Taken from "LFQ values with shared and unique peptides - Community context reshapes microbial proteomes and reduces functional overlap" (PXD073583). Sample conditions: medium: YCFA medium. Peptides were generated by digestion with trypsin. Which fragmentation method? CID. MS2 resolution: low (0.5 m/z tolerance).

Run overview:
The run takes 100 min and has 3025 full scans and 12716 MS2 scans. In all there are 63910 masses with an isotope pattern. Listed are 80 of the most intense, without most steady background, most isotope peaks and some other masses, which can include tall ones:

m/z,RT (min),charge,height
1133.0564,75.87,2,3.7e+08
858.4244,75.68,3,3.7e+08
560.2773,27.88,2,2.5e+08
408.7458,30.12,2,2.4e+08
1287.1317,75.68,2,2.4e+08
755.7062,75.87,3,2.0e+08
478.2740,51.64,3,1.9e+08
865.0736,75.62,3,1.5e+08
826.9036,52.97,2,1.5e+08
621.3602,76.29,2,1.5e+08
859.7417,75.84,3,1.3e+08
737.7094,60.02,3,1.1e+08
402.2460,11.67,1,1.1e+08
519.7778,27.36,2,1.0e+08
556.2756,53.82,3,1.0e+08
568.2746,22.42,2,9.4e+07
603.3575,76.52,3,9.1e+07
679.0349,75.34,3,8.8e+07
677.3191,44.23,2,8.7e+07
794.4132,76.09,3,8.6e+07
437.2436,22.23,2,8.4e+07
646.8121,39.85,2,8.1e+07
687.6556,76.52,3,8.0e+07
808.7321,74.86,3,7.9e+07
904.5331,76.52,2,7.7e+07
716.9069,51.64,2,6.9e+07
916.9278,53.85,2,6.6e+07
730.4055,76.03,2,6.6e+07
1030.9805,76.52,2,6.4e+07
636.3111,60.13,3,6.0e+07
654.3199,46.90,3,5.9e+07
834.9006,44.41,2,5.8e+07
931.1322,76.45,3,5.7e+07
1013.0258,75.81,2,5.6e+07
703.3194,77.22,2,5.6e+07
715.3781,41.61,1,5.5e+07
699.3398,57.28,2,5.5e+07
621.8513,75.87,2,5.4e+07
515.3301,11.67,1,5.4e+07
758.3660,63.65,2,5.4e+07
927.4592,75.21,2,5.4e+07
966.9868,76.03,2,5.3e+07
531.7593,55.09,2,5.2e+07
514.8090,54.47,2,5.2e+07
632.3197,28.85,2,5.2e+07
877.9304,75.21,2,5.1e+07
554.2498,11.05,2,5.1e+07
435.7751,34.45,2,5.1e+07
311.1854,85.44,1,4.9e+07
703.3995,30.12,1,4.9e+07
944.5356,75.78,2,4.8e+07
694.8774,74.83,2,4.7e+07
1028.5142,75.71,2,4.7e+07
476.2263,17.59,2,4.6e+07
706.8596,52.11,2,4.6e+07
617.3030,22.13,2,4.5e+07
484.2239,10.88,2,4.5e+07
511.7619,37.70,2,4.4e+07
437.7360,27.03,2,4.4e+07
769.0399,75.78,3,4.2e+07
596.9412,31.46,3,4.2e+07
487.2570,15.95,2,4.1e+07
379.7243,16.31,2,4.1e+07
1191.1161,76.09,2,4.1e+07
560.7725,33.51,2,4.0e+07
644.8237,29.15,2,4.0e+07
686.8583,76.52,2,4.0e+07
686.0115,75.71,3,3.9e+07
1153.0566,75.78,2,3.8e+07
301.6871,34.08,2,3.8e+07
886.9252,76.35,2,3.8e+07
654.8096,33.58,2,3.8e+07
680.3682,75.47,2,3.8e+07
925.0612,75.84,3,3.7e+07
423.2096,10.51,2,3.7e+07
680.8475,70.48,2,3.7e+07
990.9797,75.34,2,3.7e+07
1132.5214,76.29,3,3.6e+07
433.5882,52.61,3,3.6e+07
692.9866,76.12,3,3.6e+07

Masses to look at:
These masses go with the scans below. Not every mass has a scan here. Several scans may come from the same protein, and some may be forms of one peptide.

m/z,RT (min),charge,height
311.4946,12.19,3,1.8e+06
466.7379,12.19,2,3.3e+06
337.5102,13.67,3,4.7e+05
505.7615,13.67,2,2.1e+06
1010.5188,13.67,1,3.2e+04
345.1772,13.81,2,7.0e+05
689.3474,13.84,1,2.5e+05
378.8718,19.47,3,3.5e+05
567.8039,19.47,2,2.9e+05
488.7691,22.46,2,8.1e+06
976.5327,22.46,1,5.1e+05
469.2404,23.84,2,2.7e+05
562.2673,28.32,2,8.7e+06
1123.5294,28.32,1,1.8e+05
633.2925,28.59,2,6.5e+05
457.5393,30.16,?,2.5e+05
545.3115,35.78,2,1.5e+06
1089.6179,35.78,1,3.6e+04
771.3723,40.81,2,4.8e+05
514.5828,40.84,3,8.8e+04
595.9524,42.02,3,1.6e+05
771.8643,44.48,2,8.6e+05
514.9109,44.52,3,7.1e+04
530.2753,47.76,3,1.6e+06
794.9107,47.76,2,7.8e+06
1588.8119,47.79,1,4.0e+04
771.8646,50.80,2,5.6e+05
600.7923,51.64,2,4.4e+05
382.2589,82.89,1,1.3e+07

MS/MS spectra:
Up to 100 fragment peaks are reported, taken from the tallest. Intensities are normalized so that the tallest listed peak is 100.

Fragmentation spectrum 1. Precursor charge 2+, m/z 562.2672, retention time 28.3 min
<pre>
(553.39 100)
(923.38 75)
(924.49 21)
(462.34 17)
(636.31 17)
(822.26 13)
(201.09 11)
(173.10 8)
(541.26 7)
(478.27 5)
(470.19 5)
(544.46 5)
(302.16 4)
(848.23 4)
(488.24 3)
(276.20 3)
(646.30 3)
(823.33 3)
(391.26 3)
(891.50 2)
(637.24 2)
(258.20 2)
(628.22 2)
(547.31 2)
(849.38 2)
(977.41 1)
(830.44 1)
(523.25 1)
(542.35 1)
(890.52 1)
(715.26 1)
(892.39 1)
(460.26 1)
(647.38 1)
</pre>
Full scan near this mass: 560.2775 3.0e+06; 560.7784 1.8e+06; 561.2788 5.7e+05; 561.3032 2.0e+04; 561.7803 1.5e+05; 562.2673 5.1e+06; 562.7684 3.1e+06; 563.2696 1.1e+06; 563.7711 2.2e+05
Putative peptide: TVTWASSDEK
Conf.: 99%
Source protein: Ig-like domain (Group 2) (SAMN02745229_02748, A0A1M5ZVN4, Butyrivibrio fibrisolvens)
Fragment matches:
553.39: precursor-H2O²⁺
923.38: y8
924.49: y8 13C
462.34: y8²⁺
636.31: y6
822.26: y7
201.09: b2
173.10: a2
541.26: b5-H2O
478.27: y4
470.19: b4-H2O
302.16: b3
848.23: b8
488.24: b4
276.20: y2
646.30: b6
823.33: y7 13C
391.26: y3
637.24: y6 13C
258.20: y2-H2O
849.38: b8 13C
977.41: b9
542.35: b5-H2O 13C
647.38: b6 13C

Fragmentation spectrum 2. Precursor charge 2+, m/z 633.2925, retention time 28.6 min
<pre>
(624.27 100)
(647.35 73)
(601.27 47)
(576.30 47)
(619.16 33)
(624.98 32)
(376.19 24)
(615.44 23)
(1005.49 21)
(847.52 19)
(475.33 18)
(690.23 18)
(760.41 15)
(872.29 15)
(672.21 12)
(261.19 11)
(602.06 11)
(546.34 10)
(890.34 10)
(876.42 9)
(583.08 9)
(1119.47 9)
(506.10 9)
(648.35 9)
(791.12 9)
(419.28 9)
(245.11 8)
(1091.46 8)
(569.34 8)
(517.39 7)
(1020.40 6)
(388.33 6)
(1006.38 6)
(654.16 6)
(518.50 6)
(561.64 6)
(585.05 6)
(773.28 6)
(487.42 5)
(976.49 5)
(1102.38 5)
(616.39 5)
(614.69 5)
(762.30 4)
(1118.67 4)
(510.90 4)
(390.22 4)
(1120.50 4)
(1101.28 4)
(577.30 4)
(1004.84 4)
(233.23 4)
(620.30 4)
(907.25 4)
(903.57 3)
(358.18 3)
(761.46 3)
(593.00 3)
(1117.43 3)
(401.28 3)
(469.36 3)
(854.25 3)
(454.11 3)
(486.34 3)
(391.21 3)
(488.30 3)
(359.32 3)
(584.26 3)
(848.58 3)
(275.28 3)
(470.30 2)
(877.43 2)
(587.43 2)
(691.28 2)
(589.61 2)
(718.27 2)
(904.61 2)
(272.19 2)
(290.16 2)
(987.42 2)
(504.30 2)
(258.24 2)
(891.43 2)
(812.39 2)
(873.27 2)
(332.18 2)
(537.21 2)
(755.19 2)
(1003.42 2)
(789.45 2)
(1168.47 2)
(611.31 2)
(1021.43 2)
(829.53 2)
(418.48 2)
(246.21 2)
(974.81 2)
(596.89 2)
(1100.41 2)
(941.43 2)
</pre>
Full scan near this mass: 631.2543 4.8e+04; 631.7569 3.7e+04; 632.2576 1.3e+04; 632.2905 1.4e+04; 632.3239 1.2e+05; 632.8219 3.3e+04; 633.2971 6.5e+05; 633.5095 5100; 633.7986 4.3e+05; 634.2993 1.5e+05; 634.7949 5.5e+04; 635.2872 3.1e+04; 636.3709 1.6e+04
Putative peptide: SSDESIATVDGGK
Conf.: 90%
Source protein: Ig-like domain (Group 2) (SAMN02745229_02748, A0A1M5ZVN4, Butyrivibrio fibrisolvens)
Fragment matches:
624.27: precursor-H2O²⁺
647.35: y7
601.27: b6-H2O
576.30: y6
619.16: b6
376.19: y4
1005.49: b10
847.52: y9
475.33: y5
690.23: b7
760.41: y8
872.29: b9-H2O
672.21: b7-H2O
261.19: y3
546.34: y11²⁺
890.34: b9
1119.47: b12
506.10: b5
648.35: y7 13C
791.12: b8
419.28: b4
1091.46: y11
1006.38: b10 13C
773.28: b8-H2O
976.49: y10
1120.50: b12 13C
577.30: y6 13C
620.30: b6 13C
358.18: y4-H2O
761.46: y8 13C
848.58: y9 13C
691.28: b7 13C
272.19: b3-H2O
290.16: b3
987.42: b10-H2O
891.43: b9 13C
873.27: b9-H2O 13C
829.53: y9-H2O

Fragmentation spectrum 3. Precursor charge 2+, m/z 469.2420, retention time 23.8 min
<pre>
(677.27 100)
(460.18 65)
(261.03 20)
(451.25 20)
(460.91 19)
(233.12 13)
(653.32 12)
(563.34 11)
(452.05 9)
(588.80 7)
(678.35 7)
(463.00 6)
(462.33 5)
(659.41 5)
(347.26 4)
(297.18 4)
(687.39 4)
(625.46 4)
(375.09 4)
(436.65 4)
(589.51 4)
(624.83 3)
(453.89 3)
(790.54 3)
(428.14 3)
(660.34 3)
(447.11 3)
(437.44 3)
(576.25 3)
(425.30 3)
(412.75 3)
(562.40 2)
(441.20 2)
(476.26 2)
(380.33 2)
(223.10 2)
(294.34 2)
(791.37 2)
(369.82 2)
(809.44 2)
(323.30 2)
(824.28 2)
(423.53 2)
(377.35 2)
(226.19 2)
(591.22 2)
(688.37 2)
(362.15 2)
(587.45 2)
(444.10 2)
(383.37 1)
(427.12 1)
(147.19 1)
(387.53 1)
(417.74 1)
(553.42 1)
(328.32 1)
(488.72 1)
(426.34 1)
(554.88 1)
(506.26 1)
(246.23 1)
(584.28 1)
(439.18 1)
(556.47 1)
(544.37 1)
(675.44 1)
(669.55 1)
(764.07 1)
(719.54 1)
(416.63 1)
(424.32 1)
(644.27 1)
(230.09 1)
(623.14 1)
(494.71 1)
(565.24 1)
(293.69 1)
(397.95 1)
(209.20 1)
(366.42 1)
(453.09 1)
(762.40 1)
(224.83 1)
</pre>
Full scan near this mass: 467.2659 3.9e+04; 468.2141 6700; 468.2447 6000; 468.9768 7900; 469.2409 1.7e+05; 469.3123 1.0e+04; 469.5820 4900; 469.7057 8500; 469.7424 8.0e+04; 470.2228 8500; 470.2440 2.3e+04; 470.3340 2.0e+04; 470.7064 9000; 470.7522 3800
Putative peptide: FLNSETAR
Conf.: 90%
Source protein: Ig-like domain (Group 2) (SAMN02745229_02748, A0A1M5ZVN4, Butyrivibrio fibrisolvens)
Fragment matches:
677.27: y6
460.18: precursor-H2O²⁺
261.03: b2
233.12: a2
563.34: y5
678.35: y6 13C
462.33: b4
659.41: y6-H2O
790.54: y7
476.26: y4

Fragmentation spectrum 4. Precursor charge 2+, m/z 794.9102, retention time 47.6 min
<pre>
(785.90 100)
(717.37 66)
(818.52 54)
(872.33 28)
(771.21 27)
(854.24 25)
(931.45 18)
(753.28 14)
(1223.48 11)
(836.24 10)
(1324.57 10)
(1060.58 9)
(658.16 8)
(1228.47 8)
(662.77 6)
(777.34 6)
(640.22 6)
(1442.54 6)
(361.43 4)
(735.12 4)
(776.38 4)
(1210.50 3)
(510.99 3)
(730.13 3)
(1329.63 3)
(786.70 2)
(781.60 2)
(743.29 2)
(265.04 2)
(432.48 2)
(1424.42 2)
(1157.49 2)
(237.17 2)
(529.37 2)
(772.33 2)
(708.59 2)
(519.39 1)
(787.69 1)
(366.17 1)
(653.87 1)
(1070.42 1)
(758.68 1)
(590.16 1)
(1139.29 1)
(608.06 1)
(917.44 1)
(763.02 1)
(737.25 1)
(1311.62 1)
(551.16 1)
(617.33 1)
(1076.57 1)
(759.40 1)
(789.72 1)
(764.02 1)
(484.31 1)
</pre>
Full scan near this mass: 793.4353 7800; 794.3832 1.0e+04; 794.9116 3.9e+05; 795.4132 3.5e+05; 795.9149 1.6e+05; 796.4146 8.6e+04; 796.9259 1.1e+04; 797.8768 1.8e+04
Putative peptide: TYTYELTPTSATIK
Conf.: 99%
Source protein: Ig-like domain (Group 2) (SAMN02745229_02748, A0A1M5ZVN4, Butyrivibrio fibrisolvens)
Fragment matches:
785.90: precursor-H2O²⁺
717.37: y7
818.52: y8
872.33: b7
771.21: b6
854.24: b7-H2O
931.45: y9
753.28: b6-H2O
1223.48: y11
1324.57: y12
1060.58: y10
658.16: b5
1228.47: b11
662.77: y12²⁺
640.22: b5-H2O
1442.54: b13
361.43: y3
1210.50: b11-H2O
510.99: b4-H2O
1329.63: b12
772.33: b6 13C

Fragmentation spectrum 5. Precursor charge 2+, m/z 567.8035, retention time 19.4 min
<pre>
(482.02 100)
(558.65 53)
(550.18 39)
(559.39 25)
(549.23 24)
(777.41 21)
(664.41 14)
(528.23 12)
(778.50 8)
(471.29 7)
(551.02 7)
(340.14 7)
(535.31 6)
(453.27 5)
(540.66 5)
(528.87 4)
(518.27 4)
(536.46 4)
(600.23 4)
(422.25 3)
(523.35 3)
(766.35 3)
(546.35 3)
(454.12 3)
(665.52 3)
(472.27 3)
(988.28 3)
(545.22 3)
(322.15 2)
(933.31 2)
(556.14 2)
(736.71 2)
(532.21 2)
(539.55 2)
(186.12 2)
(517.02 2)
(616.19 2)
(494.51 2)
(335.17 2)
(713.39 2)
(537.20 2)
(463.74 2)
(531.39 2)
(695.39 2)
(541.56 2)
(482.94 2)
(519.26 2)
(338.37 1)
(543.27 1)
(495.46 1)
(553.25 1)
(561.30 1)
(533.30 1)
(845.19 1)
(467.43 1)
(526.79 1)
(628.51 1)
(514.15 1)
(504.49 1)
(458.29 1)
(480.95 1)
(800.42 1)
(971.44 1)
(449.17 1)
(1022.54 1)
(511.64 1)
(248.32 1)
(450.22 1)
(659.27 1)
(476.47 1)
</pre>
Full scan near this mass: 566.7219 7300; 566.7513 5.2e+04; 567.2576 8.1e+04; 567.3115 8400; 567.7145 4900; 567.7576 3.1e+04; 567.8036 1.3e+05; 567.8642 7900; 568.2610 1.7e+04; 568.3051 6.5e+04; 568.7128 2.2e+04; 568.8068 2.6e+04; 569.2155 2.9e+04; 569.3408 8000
Putative peptide: GDGKIELSSTK
Conf.: 99%
Source protein: Ig-like domain (Group 2) (SAMN02745229_02748, A0A1M5ZVN4, Butyrivibrio fibrisolvens)
Fragment matches:
482.02: y9²⁺
558.65: precursor-H2O²⁺
777.41: y7
664.41: y6
778.50: y7 13C
471.29: b5
340.14: b4-H2O
535.31: y5
518.27: y5-NH3
600.23: b6
422.25: y4
665.52: y6 13C
472.27: b5 13C
519.26: y5-NH3 13C

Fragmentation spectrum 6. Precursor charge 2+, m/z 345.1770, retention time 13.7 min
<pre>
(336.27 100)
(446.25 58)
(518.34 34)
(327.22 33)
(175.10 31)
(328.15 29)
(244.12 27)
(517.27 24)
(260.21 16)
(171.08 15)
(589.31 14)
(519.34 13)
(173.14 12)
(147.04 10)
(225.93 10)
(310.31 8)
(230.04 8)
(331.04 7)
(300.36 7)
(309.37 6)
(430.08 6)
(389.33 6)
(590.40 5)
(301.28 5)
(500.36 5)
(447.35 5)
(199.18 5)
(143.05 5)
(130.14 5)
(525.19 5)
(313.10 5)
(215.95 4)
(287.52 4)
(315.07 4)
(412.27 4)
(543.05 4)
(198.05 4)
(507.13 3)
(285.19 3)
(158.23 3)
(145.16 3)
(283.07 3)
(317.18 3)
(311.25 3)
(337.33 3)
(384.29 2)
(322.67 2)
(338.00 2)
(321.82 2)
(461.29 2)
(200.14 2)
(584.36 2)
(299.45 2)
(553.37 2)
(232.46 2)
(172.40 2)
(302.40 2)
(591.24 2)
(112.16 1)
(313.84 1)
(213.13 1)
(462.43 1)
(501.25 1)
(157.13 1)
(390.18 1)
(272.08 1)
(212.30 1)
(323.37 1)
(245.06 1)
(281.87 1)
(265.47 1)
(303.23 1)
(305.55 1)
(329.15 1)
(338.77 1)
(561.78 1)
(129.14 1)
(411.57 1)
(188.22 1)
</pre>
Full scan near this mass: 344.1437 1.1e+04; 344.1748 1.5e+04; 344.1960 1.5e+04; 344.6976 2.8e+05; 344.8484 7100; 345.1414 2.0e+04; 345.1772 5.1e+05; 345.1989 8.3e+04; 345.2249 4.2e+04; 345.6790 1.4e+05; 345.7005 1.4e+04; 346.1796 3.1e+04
Putative peptide: DGAGELK
Conf.: 95%
Source protein: Ig-like domain (Group 2) (SAMN02745229_02748, A0A1M5ZVN4, Butyrivibrio fibrisolvens)
Fragment matches:
336.27: precursor-H2O²⁺
446.25: y4
244.12: b3
517.27: y5
260.21: y2
173.14: b2
147.04: y1
225.93: b3-H2O
430.08: b5
389.33: y3
447.35: y4 13C
130.14: y1-NH3
525.19: b6-H2O
145.16: a2
283.07: b4-H2O
390.18: y3 13C

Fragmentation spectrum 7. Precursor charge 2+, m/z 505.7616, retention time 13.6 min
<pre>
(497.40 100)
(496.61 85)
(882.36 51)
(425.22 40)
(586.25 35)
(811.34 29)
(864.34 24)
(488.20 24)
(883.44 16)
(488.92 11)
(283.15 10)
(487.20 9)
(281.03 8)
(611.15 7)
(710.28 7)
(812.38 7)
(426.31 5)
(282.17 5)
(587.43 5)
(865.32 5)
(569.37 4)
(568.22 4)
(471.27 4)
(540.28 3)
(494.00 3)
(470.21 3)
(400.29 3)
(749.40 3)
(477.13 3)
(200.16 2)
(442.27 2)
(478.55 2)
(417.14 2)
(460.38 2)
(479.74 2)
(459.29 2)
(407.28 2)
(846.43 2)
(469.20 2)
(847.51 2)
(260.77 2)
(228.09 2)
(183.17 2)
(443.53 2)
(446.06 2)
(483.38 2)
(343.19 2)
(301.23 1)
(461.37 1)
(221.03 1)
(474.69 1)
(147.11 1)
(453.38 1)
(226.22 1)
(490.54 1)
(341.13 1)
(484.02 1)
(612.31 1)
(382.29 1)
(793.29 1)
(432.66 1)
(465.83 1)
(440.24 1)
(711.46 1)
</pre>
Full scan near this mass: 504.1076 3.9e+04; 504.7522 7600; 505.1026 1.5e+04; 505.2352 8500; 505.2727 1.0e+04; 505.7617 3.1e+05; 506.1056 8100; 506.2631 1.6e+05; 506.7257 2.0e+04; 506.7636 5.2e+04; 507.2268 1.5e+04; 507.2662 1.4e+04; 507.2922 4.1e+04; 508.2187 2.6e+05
Putative peptide: KATVADYDK
Conf.: 99%
Source protein: Ig-like domain (Group 2) (SAMN02745229_02748, A0A1M5ZVN4, Butyrivibrio fibrisolvens)
Fragment matches:
496.61: precursor-H2O²⁺
882.36: y8
425.22: y3
586.25: b6
811.34: y7
864.34: b8
883.44: y8 13C
283.15: b3-H2O
611.15: y5
710.28: y6
812.38: y7 13C
426.31: y3 13C
587.43: b6 13C
569.37: b6-NH3
568.22: b6-H2O
471.27: b5
540.28: y4
400.29: b4
749.40: b7
200.16: b2
612.31: y5 13C
711.46: y6 13C

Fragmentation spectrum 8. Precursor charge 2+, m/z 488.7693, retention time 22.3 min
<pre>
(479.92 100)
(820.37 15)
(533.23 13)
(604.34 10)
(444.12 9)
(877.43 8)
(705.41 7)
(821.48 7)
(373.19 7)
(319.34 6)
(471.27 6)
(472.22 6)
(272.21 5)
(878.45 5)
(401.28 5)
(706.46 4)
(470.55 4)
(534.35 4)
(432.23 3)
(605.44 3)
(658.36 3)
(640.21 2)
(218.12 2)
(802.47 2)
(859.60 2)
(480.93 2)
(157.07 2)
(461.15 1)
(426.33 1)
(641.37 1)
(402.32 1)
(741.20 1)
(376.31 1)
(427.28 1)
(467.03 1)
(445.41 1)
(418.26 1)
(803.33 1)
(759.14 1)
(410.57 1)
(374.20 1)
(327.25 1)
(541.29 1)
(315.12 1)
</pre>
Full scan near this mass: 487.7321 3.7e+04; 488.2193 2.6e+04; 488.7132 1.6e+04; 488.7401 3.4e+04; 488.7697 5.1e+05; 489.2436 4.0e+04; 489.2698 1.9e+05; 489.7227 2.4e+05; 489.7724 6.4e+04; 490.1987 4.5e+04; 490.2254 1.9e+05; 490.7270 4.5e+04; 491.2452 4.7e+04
Putative peptide: VGDTATLTAK
Conf.: 99%
Source protein: Ig-like domain (Group 2) (SAMN02745229_02748, A0A1M5ZVN4, Butyrivibrio fibrisolvens)
Fragment matches:
479.92: precursor-H2O²⁺
820.37: y8
533.23: y5
604.34: y6
444.12: b5
877.43: y9
705.41: y7
821.48: y8 13C
373.19: b4
319.34: y3
272.21: b3
878.45: y9 13C
706.46: y7 13C
534.35: y5 13C
432.23: y4
605.44: y6 13C
658.36: b7
640.21: b7-H2O
374.20: b4 13C

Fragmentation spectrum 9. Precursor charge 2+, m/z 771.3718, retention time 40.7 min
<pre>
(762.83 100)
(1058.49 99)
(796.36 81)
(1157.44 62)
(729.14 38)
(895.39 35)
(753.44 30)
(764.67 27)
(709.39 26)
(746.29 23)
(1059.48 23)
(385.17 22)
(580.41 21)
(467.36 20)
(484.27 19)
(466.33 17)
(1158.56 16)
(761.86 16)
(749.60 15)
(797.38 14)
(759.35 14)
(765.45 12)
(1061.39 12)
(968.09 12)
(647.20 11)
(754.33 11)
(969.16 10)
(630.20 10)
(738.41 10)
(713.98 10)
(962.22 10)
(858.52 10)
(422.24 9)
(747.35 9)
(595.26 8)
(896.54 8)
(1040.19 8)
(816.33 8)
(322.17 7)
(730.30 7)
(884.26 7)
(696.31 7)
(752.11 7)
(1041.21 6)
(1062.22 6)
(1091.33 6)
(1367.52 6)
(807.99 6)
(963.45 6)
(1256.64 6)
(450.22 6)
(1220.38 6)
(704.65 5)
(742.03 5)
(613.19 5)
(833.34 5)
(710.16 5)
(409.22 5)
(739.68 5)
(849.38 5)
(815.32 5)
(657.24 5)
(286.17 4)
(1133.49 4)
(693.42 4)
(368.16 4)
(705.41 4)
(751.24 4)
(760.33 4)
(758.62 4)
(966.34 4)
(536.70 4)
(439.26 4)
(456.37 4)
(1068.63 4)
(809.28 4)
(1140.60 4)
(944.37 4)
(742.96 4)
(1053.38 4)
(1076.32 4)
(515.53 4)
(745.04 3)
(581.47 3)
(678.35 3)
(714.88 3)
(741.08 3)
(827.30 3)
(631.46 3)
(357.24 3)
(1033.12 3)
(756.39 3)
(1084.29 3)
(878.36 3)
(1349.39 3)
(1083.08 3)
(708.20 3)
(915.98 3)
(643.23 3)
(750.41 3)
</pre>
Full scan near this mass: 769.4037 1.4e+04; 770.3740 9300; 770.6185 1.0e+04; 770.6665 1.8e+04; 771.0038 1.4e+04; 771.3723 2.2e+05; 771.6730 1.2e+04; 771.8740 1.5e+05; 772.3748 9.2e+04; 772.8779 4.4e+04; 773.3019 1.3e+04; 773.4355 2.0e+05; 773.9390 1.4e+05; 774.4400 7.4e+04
Putative peptide: NGNVVYVSENGSFR
Conf.: 99%
Source protein: Ig-like domain (Group 2) (SAMN02745229_02748, A0A1M5ZVN4, Butyrivibrio fibrisolvens)
Fragment matches:
762.83: precursor-H2O²⁺
1058.49: y9
796.36: y7
1157.44: y10
895.39: y8
709.39: y6
746.29: b7
385.17: b4
580.41: y5
467.36: b5-NH3
484.27: b5
466.33: y4 or b5-H2O
1158.56: y10 13C
797.38: y7 13C
647.20: b6
630.20: b6-NH3
962.22: b9
747.35: b7 13C
896.54: y8 13C
816.33: b8-NH3
322.17: y2
1367.52: b13
1256.64: y11
833.34: b8
409.22: y3
815.32: b8-H2O
286.17: b3
1133.49: b11
368.16: b4-NH3
456.37: a5
1140.60: y10-NH3
944.37: b9-H2O
581.47: y5 13C
357.24: a4
878.36: y8-NH3

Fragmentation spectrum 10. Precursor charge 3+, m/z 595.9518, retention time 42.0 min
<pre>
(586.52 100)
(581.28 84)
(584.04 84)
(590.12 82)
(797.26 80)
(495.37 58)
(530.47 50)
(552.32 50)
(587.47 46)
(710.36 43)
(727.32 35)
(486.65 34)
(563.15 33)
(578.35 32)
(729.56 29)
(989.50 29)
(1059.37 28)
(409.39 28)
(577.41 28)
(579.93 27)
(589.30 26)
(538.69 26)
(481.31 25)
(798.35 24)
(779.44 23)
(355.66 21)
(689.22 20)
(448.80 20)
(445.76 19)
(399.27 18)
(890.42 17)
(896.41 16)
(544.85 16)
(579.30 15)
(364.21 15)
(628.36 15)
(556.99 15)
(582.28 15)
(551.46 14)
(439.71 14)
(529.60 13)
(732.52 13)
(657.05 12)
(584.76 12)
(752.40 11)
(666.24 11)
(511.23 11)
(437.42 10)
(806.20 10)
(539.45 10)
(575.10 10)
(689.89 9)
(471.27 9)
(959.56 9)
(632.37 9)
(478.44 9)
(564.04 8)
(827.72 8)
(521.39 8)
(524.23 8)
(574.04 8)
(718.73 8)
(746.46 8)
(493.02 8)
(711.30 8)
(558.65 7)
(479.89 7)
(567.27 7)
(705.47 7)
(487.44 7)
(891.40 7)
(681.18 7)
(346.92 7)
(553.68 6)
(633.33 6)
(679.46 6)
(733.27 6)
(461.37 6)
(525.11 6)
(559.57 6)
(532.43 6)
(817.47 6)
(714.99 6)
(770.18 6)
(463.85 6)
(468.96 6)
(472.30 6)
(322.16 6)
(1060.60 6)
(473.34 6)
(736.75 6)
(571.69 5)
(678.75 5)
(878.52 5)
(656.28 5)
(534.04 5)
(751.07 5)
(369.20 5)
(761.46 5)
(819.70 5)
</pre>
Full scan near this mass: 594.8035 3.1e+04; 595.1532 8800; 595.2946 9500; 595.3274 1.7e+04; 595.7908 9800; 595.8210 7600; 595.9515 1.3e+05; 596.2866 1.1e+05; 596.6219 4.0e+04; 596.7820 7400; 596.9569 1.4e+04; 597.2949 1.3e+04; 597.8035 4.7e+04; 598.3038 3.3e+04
Putative peptide: DKNGNVVYVSEN[+0.9840]GSFR
Conf.: 95%
Source protein: Ig-like domain (Group 2) (SAMN02745229_02748, A0A1M5ZVN4, Butyrivibrio fibrisolvens)
Fragment matches:
581.28: y5
590.12: precursor-H2O³⁺
797.26: y7
495.37: b9²⁺
530.47: y9²⁺
710.36: y6
727.32: b7
989.50: b9
1059.37: y9
409.39: y3
579.93: y10²⁺
538.69: b10²⁺
798.35: y7 13C
689.22: b13²⁺
448.80: y8²⁺
445.76: b8²⁺
890.42: b8
896.41: y8
364.21: b7²⁺
628.36: b6
582.28: y5 13C
511.23: b5-H2O
711.30: y6 13C
891.40: b8 13C
714.99: y13²⁺
322.16: y2

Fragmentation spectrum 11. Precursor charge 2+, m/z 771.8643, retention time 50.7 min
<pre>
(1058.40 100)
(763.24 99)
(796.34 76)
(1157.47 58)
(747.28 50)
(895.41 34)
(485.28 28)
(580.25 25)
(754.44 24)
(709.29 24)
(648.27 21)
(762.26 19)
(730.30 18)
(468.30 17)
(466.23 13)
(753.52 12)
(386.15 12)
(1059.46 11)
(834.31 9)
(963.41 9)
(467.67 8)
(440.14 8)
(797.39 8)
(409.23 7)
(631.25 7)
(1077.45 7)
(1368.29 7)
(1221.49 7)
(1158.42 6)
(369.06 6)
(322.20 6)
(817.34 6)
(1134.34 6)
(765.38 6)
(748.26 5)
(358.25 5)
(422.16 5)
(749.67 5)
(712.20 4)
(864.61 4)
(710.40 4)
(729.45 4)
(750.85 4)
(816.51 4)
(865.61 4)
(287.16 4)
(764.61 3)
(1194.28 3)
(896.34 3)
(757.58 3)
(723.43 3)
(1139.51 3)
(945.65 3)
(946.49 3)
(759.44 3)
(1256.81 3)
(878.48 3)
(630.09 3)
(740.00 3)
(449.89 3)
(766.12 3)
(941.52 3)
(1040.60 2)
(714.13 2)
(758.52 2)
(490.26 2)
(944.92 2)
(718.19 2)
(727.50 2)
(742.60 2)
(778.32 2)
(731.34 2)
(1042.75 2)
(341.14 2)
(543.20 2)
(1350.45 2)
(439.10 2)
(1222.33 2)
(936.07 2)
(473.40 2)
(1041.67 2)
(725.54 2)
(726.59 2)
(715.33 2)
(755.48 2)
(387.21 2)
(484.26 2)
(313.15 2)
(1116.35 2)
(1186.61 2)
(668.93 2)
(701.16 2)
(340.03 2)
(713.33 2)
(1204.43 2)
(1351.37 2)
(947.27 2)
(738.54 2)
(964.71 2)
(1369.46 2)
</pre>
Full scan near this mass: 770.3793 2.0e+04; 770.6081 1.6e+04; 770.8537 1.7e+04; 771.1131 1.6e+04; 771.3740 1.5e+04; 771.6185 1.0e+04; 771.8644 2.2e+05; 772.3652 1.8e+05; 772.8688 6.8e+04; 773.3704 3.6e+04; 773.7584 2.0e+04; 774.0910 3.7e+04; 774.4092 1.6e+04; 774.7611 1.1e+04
Against scan 9, the neutral mass is about 0.98 Da heavier. Recurring here: that scan's y2, y3, y5, y6, y7, y8, y9 and y10.
Putative peptide: N[+0.9840]GNVVYVSENGSFR
Conf.: 80%
Not ruled out: NGN[+0.9840]VVYVSENGSFR [15%]
The peaks do not settle the modification site.
Source protein: Ig-like domain (Group 2) (SAMN02745229_02748, A0A1M5ZVN4, Butyrivibrio fibrisolvens)
Fragment matches for the leading candidate:
1058.40: y9
763.24: precursor-H2O²⁺
796.34: y7
1157.47: y10
747.28: b7
895.41: y8
485.28: b5
580.25: y5
709.29: y6
648.27: b6
730.30: b7-NH3
468.30: b5-NH3
466.23: y4
386.15: b4
834.31: b8
963.41: b9
797.39: y7 13C
409.23: y3
631.25: b6-NH3
1077.45: b10
1221.49: b12
1158.42: y10 13C
369.06: b4-NH3
322.20: y2
817.34: b8-NH3
748.26: b7 13C
710.40: y6 13C
287.16: b3
896.34: y8 13C
1139.51: y10-H2O
778.32: y7-H2O
731.34: b7-NH3 13C
1222.33: b12 13C
387.21: b4 13C

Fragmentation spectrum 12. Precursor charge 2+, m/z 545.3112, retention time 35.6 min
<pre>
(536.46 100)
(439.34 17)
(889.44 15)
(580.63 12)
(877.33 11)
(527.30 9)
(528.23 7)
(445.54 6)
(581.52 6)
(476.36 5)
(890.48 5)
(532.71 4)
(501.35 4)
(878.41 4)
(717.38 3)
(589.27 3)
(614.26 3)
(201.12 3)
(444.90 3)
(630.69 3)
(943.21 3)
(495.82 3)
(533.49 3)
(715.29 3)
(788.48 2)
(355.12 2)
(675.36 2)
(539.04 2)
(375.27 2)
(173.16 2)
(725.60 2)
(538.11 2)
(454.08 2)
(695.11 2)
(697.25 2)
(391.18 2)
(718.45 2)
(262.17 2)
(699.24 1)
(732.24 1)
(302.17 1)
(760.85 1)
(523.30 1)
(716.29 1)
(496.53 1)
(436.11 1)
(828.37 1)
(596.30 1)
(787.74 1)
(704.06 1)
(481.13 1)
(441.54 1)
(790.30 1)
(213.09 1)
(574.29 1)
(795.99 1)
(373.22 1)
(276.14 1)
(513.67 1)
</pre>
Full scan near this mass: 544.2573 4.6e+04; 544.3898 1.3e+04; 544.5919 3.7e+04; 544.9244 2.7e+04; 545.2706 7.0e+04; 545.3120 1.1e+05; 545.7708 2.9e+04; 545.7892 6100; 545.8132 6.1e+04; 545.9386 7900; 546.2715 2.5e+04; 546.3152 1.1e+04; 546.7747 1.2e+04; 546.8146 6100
Putative peptide: SLTAQITVEK
Conf.: 99%
Source protein: Ig-like domain (Group 2) (SAMN02745229_02748, A0A1M5ZVN4, Butyrivibrio fibrisolvens)
Fragment matches:
536.46: precursor-H2O²⁺
889.44: y8
476.36: y4
890.48: y8 13C
501.35: b5
717.38: y6
589.27: y5
614.26: b6
201.12: b2
715.29: b7
788.48: y7
355.12: b4-H2O
375.27: y3
173.16: a2
718.45: y6 13C
716.29: b7 13C

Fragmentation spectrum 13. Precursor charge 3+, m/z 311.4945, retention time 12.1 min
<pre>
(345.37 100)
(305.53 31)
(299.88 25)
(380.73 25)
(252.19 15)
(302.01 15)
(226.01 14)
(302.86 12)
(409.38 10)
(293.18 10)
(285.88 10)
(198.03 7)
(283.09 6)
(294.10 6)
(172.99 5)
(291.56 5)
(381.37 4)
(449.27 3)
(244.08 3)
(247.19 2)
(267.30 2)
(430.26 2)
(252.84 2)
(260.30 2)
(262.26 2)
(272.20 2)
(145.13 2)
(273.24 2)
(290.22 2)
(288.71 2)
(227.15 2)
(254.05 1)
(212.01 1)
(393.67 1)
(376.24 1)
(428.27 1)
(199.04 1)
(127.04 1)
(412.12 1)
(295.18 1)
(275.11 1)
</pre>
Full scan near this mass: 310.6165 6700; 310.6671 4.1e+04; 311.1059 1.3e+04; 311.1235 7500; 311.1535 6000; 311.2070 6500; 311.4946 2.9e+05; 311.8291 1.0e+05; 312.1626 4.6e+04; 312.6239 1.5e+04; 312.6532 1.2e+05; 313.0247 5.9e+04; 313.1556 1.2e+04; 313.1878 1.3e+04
Putative peptide: DGAGELKDK
Conf.: 99%
Source protein: Ig-like domain (Group 2) (SAMN02745229_02748, A0A1M5ZVN4, Butyrivibrio fibrisolvens)
Fragment matches:
345.37: y6²⁺
305.53: precursor-H2O³⁺
380.73: y7²⁺
252.19: y4²⁺
226.01: b3-H2O
409.38: y8²⁺
283.09: b4-H2O
172.99: b2
430.26: b5

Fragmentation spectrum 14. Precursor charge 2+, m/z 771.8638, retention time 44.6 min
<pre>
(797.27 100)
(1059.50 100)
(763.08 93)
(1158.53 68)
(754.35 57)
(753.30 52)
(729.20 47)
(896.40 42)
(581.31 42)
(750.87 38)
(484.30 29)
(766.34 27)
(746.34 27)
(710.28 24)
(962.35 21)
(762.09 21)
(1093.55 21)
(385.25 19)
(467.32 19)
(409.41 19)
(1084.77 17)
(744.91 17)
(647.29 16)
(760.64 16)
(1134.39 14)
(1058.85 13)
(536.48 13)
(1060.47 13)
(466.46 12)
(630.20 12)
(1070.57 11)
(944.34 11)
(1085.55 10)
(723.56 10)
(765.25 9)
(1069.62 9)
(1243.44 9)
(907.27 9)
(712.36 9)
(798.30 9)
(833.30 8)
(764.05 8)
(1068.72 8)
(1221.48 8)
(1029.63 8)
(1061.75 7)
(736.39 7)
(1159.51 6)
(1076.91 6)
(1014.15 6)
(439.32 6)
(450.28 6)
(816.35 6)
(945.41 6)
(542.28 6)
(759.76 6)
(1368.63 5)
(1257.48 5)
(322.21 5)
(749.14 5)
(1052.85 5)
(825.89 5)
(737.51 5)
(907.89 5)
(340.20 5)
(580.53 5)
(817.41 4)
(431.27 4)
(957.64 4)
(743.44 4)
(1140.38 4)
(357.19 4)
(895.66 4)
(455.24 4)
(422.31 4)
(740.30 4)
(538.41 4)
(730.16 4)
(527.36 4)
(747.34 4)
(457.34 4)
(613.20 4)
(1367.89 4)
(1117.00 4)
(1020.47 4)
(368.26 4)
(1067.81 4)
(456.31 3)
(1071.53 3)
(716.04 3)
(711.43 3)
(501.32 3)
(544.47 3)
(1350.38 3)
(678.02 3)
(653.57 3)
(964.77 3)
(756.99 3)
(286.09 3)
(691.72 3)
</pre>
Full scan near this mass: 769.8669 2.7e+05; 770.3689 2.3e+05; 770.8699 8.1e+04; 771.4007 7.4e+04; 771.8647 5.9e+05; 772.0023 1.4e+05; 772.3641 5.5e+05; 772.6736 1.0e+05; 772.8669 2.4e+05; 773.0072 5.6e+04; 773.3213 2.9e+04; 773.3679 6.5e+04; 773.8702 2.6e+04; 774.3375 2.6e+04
Against scan 9, the neutral mass is about 0.98 Da heavier. Recurring here: that scan's b3, b4, b5, b6, b7, b8, b9 and y2.
Putative peptide: NGNVVYVSEN[+0.9840]GSFR
Conf.: 90%
Source protein: Ig-like domain (Group 2) (SAMN02745229_02748, A0A1M5ZVN4, Butyrivibrio fibrisolvens)
Fragment matches:
797.27: y7
1059.50: y9
763.08: precursor-H2O²⁺
1158.53: y10
896.40: y8
581.31: y5
484.30: b5
746.34: b7
710.28: y6
962.35: b9
385.25: b4
467.32: b5-NH3
647.29: b6
1134.39: b11
630.20: b6-NH3
944.34: b9-H2O
798.30: y7 13C
833.30: b8
1221.48: b12
1159.51: y10 13C
816.35: b8-NH3
1368.63: b13
322.21: y2
357.19: a4
747.34: b7 13C
368.26: b4-NH3
711.43: y6 13C
286.09: b3

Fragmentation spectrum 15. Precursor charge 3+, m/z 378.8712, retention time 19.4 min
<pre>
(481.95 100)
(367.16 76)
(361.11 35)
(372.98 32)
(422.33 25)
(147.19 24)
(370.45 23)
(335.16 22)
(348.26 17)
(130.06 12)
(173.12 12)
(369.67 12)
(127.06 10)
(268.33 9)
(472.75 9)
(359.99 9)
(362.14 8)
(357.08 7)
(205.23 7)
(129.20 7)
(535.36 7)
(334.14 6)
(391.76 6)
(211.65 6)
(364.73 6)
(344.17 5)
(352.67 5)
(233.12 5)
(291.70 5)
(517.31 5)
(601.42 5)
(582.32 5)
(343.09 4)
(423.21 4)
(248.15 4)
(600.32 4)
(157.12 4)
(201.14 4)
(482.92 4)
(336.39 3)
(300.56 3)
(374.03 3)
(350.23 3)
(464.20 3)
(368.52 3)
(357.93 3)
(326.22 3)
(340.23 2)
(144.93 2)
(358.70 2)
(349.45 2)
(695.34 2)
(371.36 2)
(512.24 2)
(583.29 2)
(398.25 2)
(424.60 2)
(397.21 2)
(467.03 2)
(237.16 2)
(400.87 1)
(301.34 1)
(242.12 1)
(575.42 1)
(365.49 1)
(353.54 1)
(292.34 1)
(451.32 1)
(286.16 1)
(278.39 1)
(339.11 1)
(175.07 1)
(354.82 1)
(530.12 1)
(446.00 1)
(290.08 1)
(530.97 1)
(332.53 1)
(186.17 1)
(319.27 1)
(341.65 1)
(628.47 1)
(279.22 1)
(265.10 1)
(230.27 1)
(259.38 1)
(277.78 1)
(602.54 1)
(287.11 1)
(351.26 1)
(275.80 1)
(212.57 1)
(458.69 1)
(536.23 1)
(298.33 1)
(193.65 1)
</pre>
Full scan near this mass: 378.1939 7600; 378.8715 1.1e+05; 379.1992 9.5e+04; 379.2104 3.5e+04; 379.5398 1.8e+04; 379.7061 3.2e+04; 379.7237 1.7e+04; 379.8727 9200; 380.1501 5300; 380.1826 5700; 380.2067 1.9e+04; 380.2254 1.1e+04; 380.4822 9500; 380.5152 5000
Same neutral mass as scan 5, at another charge and at about the same time. Shared peaks include scan 5's b6, y4, y5 and y9²⁺.
Putative peptide: GDGKIELSSTK
Conf.: 99%
Source protein: Ig-like domain (Group 2) (SAMN02745229_02748, A0A1M5ZVN4, Butyrivibrio fibrisolvens)
Fragment matches:
481.95: y9²⁺
372.98: precursor-H2O³⁺
422.33: y4
147.19: y1
335.16: y3
348.26: b7-H2O²⁺
130.06: y1-NH3
173.12: b2
268.33: y5²⁺
472.75: y9-H2O²⁺
359.99: y10³⁺
129.20: y1-H2O
535.36: y5
582.32: b6-H2O
423.21: y4 13C
248.15: y2
600.32: b6
340.23: b4-H2O
583.29: b6-H2O 13C
536.23: y5 13C

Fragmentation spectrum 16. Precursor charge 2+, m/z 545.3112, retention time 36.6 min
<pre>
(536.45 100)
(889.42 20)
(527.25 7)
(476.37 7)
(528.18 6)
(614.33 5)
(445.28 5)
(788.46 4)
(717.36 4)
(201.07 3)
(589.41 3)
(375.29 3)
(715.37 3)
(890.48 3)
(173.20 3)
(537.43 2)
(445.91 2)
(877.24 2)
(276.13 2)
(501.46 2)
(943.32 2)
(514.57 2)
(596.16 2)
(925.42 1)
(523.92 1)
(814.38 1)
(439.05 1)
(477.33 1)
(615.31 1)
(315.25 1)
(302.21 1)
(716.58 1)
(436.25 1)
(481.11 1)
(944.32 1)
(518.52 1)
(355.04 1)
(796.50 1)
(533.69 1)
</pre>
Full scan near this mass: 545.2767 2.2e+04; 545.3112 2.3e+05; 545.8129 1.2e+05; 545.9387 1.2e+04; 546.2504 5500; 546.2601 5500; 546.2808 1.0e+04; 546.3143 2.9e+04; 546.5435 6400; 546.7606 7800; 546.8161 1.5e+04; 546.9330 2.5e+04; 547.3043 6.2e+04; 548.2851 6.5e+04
The same precursor as scan 12. Shared peaks include scan 12's b6, b7, y3, y4, y5, y6, y7 and y8.
Putative peptide: SLTAQITVEK
Conf.: 99%
Source protein: Ig-like domain (Group 2) (SAMN02745229_02748, A0A1M5ZVN4, Butyrivibrio fibrisolvens)
Fragment matches:
536.45: precursor-H2O²⁺
889.42: y8
476.37: y4
614.33: b6
445.28: y8²⁺
788.46: y7
717.36: y6
201.07: b2
589.41: y5
375.29: y3
715.37: b7
890.48: y8 13C
173.20: a2
276.13: y2
477.33: y4 13C
615.31: b6 13C

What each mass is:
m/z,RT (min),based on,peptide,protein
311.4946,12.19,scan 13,DGAGELKDK,Ig-like domain (Group 2) (A0A1M5ZVN4)
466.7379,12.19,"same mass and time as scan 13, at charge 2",DGAGELKDK,Ig-like domain (Group 2) (A0A1M5ZVN4)
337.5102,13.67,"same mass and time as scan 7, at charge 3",KATVADYDK,Ig-like domain (Group 2) (A0A1M5ZVN4)
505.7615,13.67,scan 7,KATVADYDK,Ig-like domain (Group 2) (A0A1M5ZVN4)
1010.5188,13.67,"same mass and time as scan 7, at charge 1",KATVADYDK,Ig-like domain (Group 2) (A0A1M5ZVN4)
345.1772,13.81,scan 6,DGAGELK,Ig-like domain (Group 2) (A0A1M5ZVN4)
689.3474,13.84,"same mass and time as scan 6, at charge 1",DGAGELK,Ig-like domain (Group 2) (A0A1M5ZVN4)
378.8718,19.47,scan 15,GDGKIELSSTK,Ig-like domain (Group 2) (A0A1M5ZVN4)
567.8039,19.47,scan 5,GDGKIELSSTK,Ig-like domain (Group 2) (A0A1M5ZVN4)
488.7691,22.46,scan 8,VGDTATLTAK,Ig-like domain (Group 2) (A0A1M5ZVN4)
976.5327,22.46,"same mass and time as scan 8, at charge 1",VGDTATLTAK,Ig-like domain (Group 2) (A0A1M5ZVN4)
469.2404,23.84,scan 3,FLNSETAR,Ig-like domain (Group 2) (A0A1M5ZVN4)
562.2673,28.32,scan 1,TVTWASSDEK,Ig-like domain (Group 2) (A0A1M5ZVN4)
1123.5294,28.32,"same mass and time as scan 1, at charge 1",TVTWASSDEK,Ig-like domain (Group 2) (A0A1M5ZVN4)
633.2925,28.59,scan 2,SSDESIATVDGGK,Ig-like domain (Group 2) (A0A1M5ZVN4)
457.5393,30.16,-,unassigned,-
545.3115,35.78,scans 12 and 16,SLTAQITVEK,Ig-like domain (Group 2) (A0A1M5ZVN4)
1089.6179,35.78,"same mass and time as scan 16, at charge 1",SLTAQITVEK,Ig-like domain (Group 2) (A0A1M5ZVN4)
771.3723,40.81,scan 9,NGNVVYVSENGSFR,Ig-like domain (Group 2) (A0A1M5ZVN4)
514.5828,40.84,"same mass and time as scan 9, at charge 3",NGNVVYVSENGSFR,Ig-like domain (Group 2) (A0A1M5ZVN4)
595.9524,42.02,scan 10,DKNGNVVYVSEN[+0.9840]GSFR,Ig-like domain (Group 2) (A0A1M5ZVN4)
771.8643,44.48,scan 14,NGNVVYVSEN[+0.9840]GSFR,Ig-like domain (Group 2) (A0A1M5ZVN4)
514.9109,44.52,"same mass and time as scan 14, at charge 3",NGNVVYVSEN[+0.9840]GSFR,Ig-like domain (Group 2) (A0A1M5ZVN4)
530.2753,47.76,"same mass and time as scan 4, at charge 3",TYTYELTPTSATIK,Ig-like domain (Group 2) (A0A1M5ZVN4)
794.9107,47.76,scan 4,TYTYELTPTSATIK,Ig-like domain (Group 2) (A0A1M5ZVN4)
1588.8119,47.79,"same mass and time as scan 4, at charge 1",TYTYELTPTSATIK,Ig-like domain (Group 2) (A0A1M5ZVN4)
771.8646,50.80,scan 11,N[+0.9840]GNVVYVSENGSFR (site uncertain),Ig-like domain (Group 2) (A0A1M5ZVN4)
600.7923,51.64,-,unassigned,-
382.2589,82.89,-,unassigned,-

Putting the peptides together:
- Scans 1, 2, 3, 4, 5, 6, 7, 8, 9, 10, 11, 12, 13, 14, 15 and 16: 12 peptides of Ig-like domain (Group 2) (SAMN02745229_02748, A0A1M5ZVN4, Butyrivibrio fibrisolvens). These scans cover residues 430-437, 664-687, 732-741, 773-782, 821-831, 859-871 and 902-933 of its 1189 residues.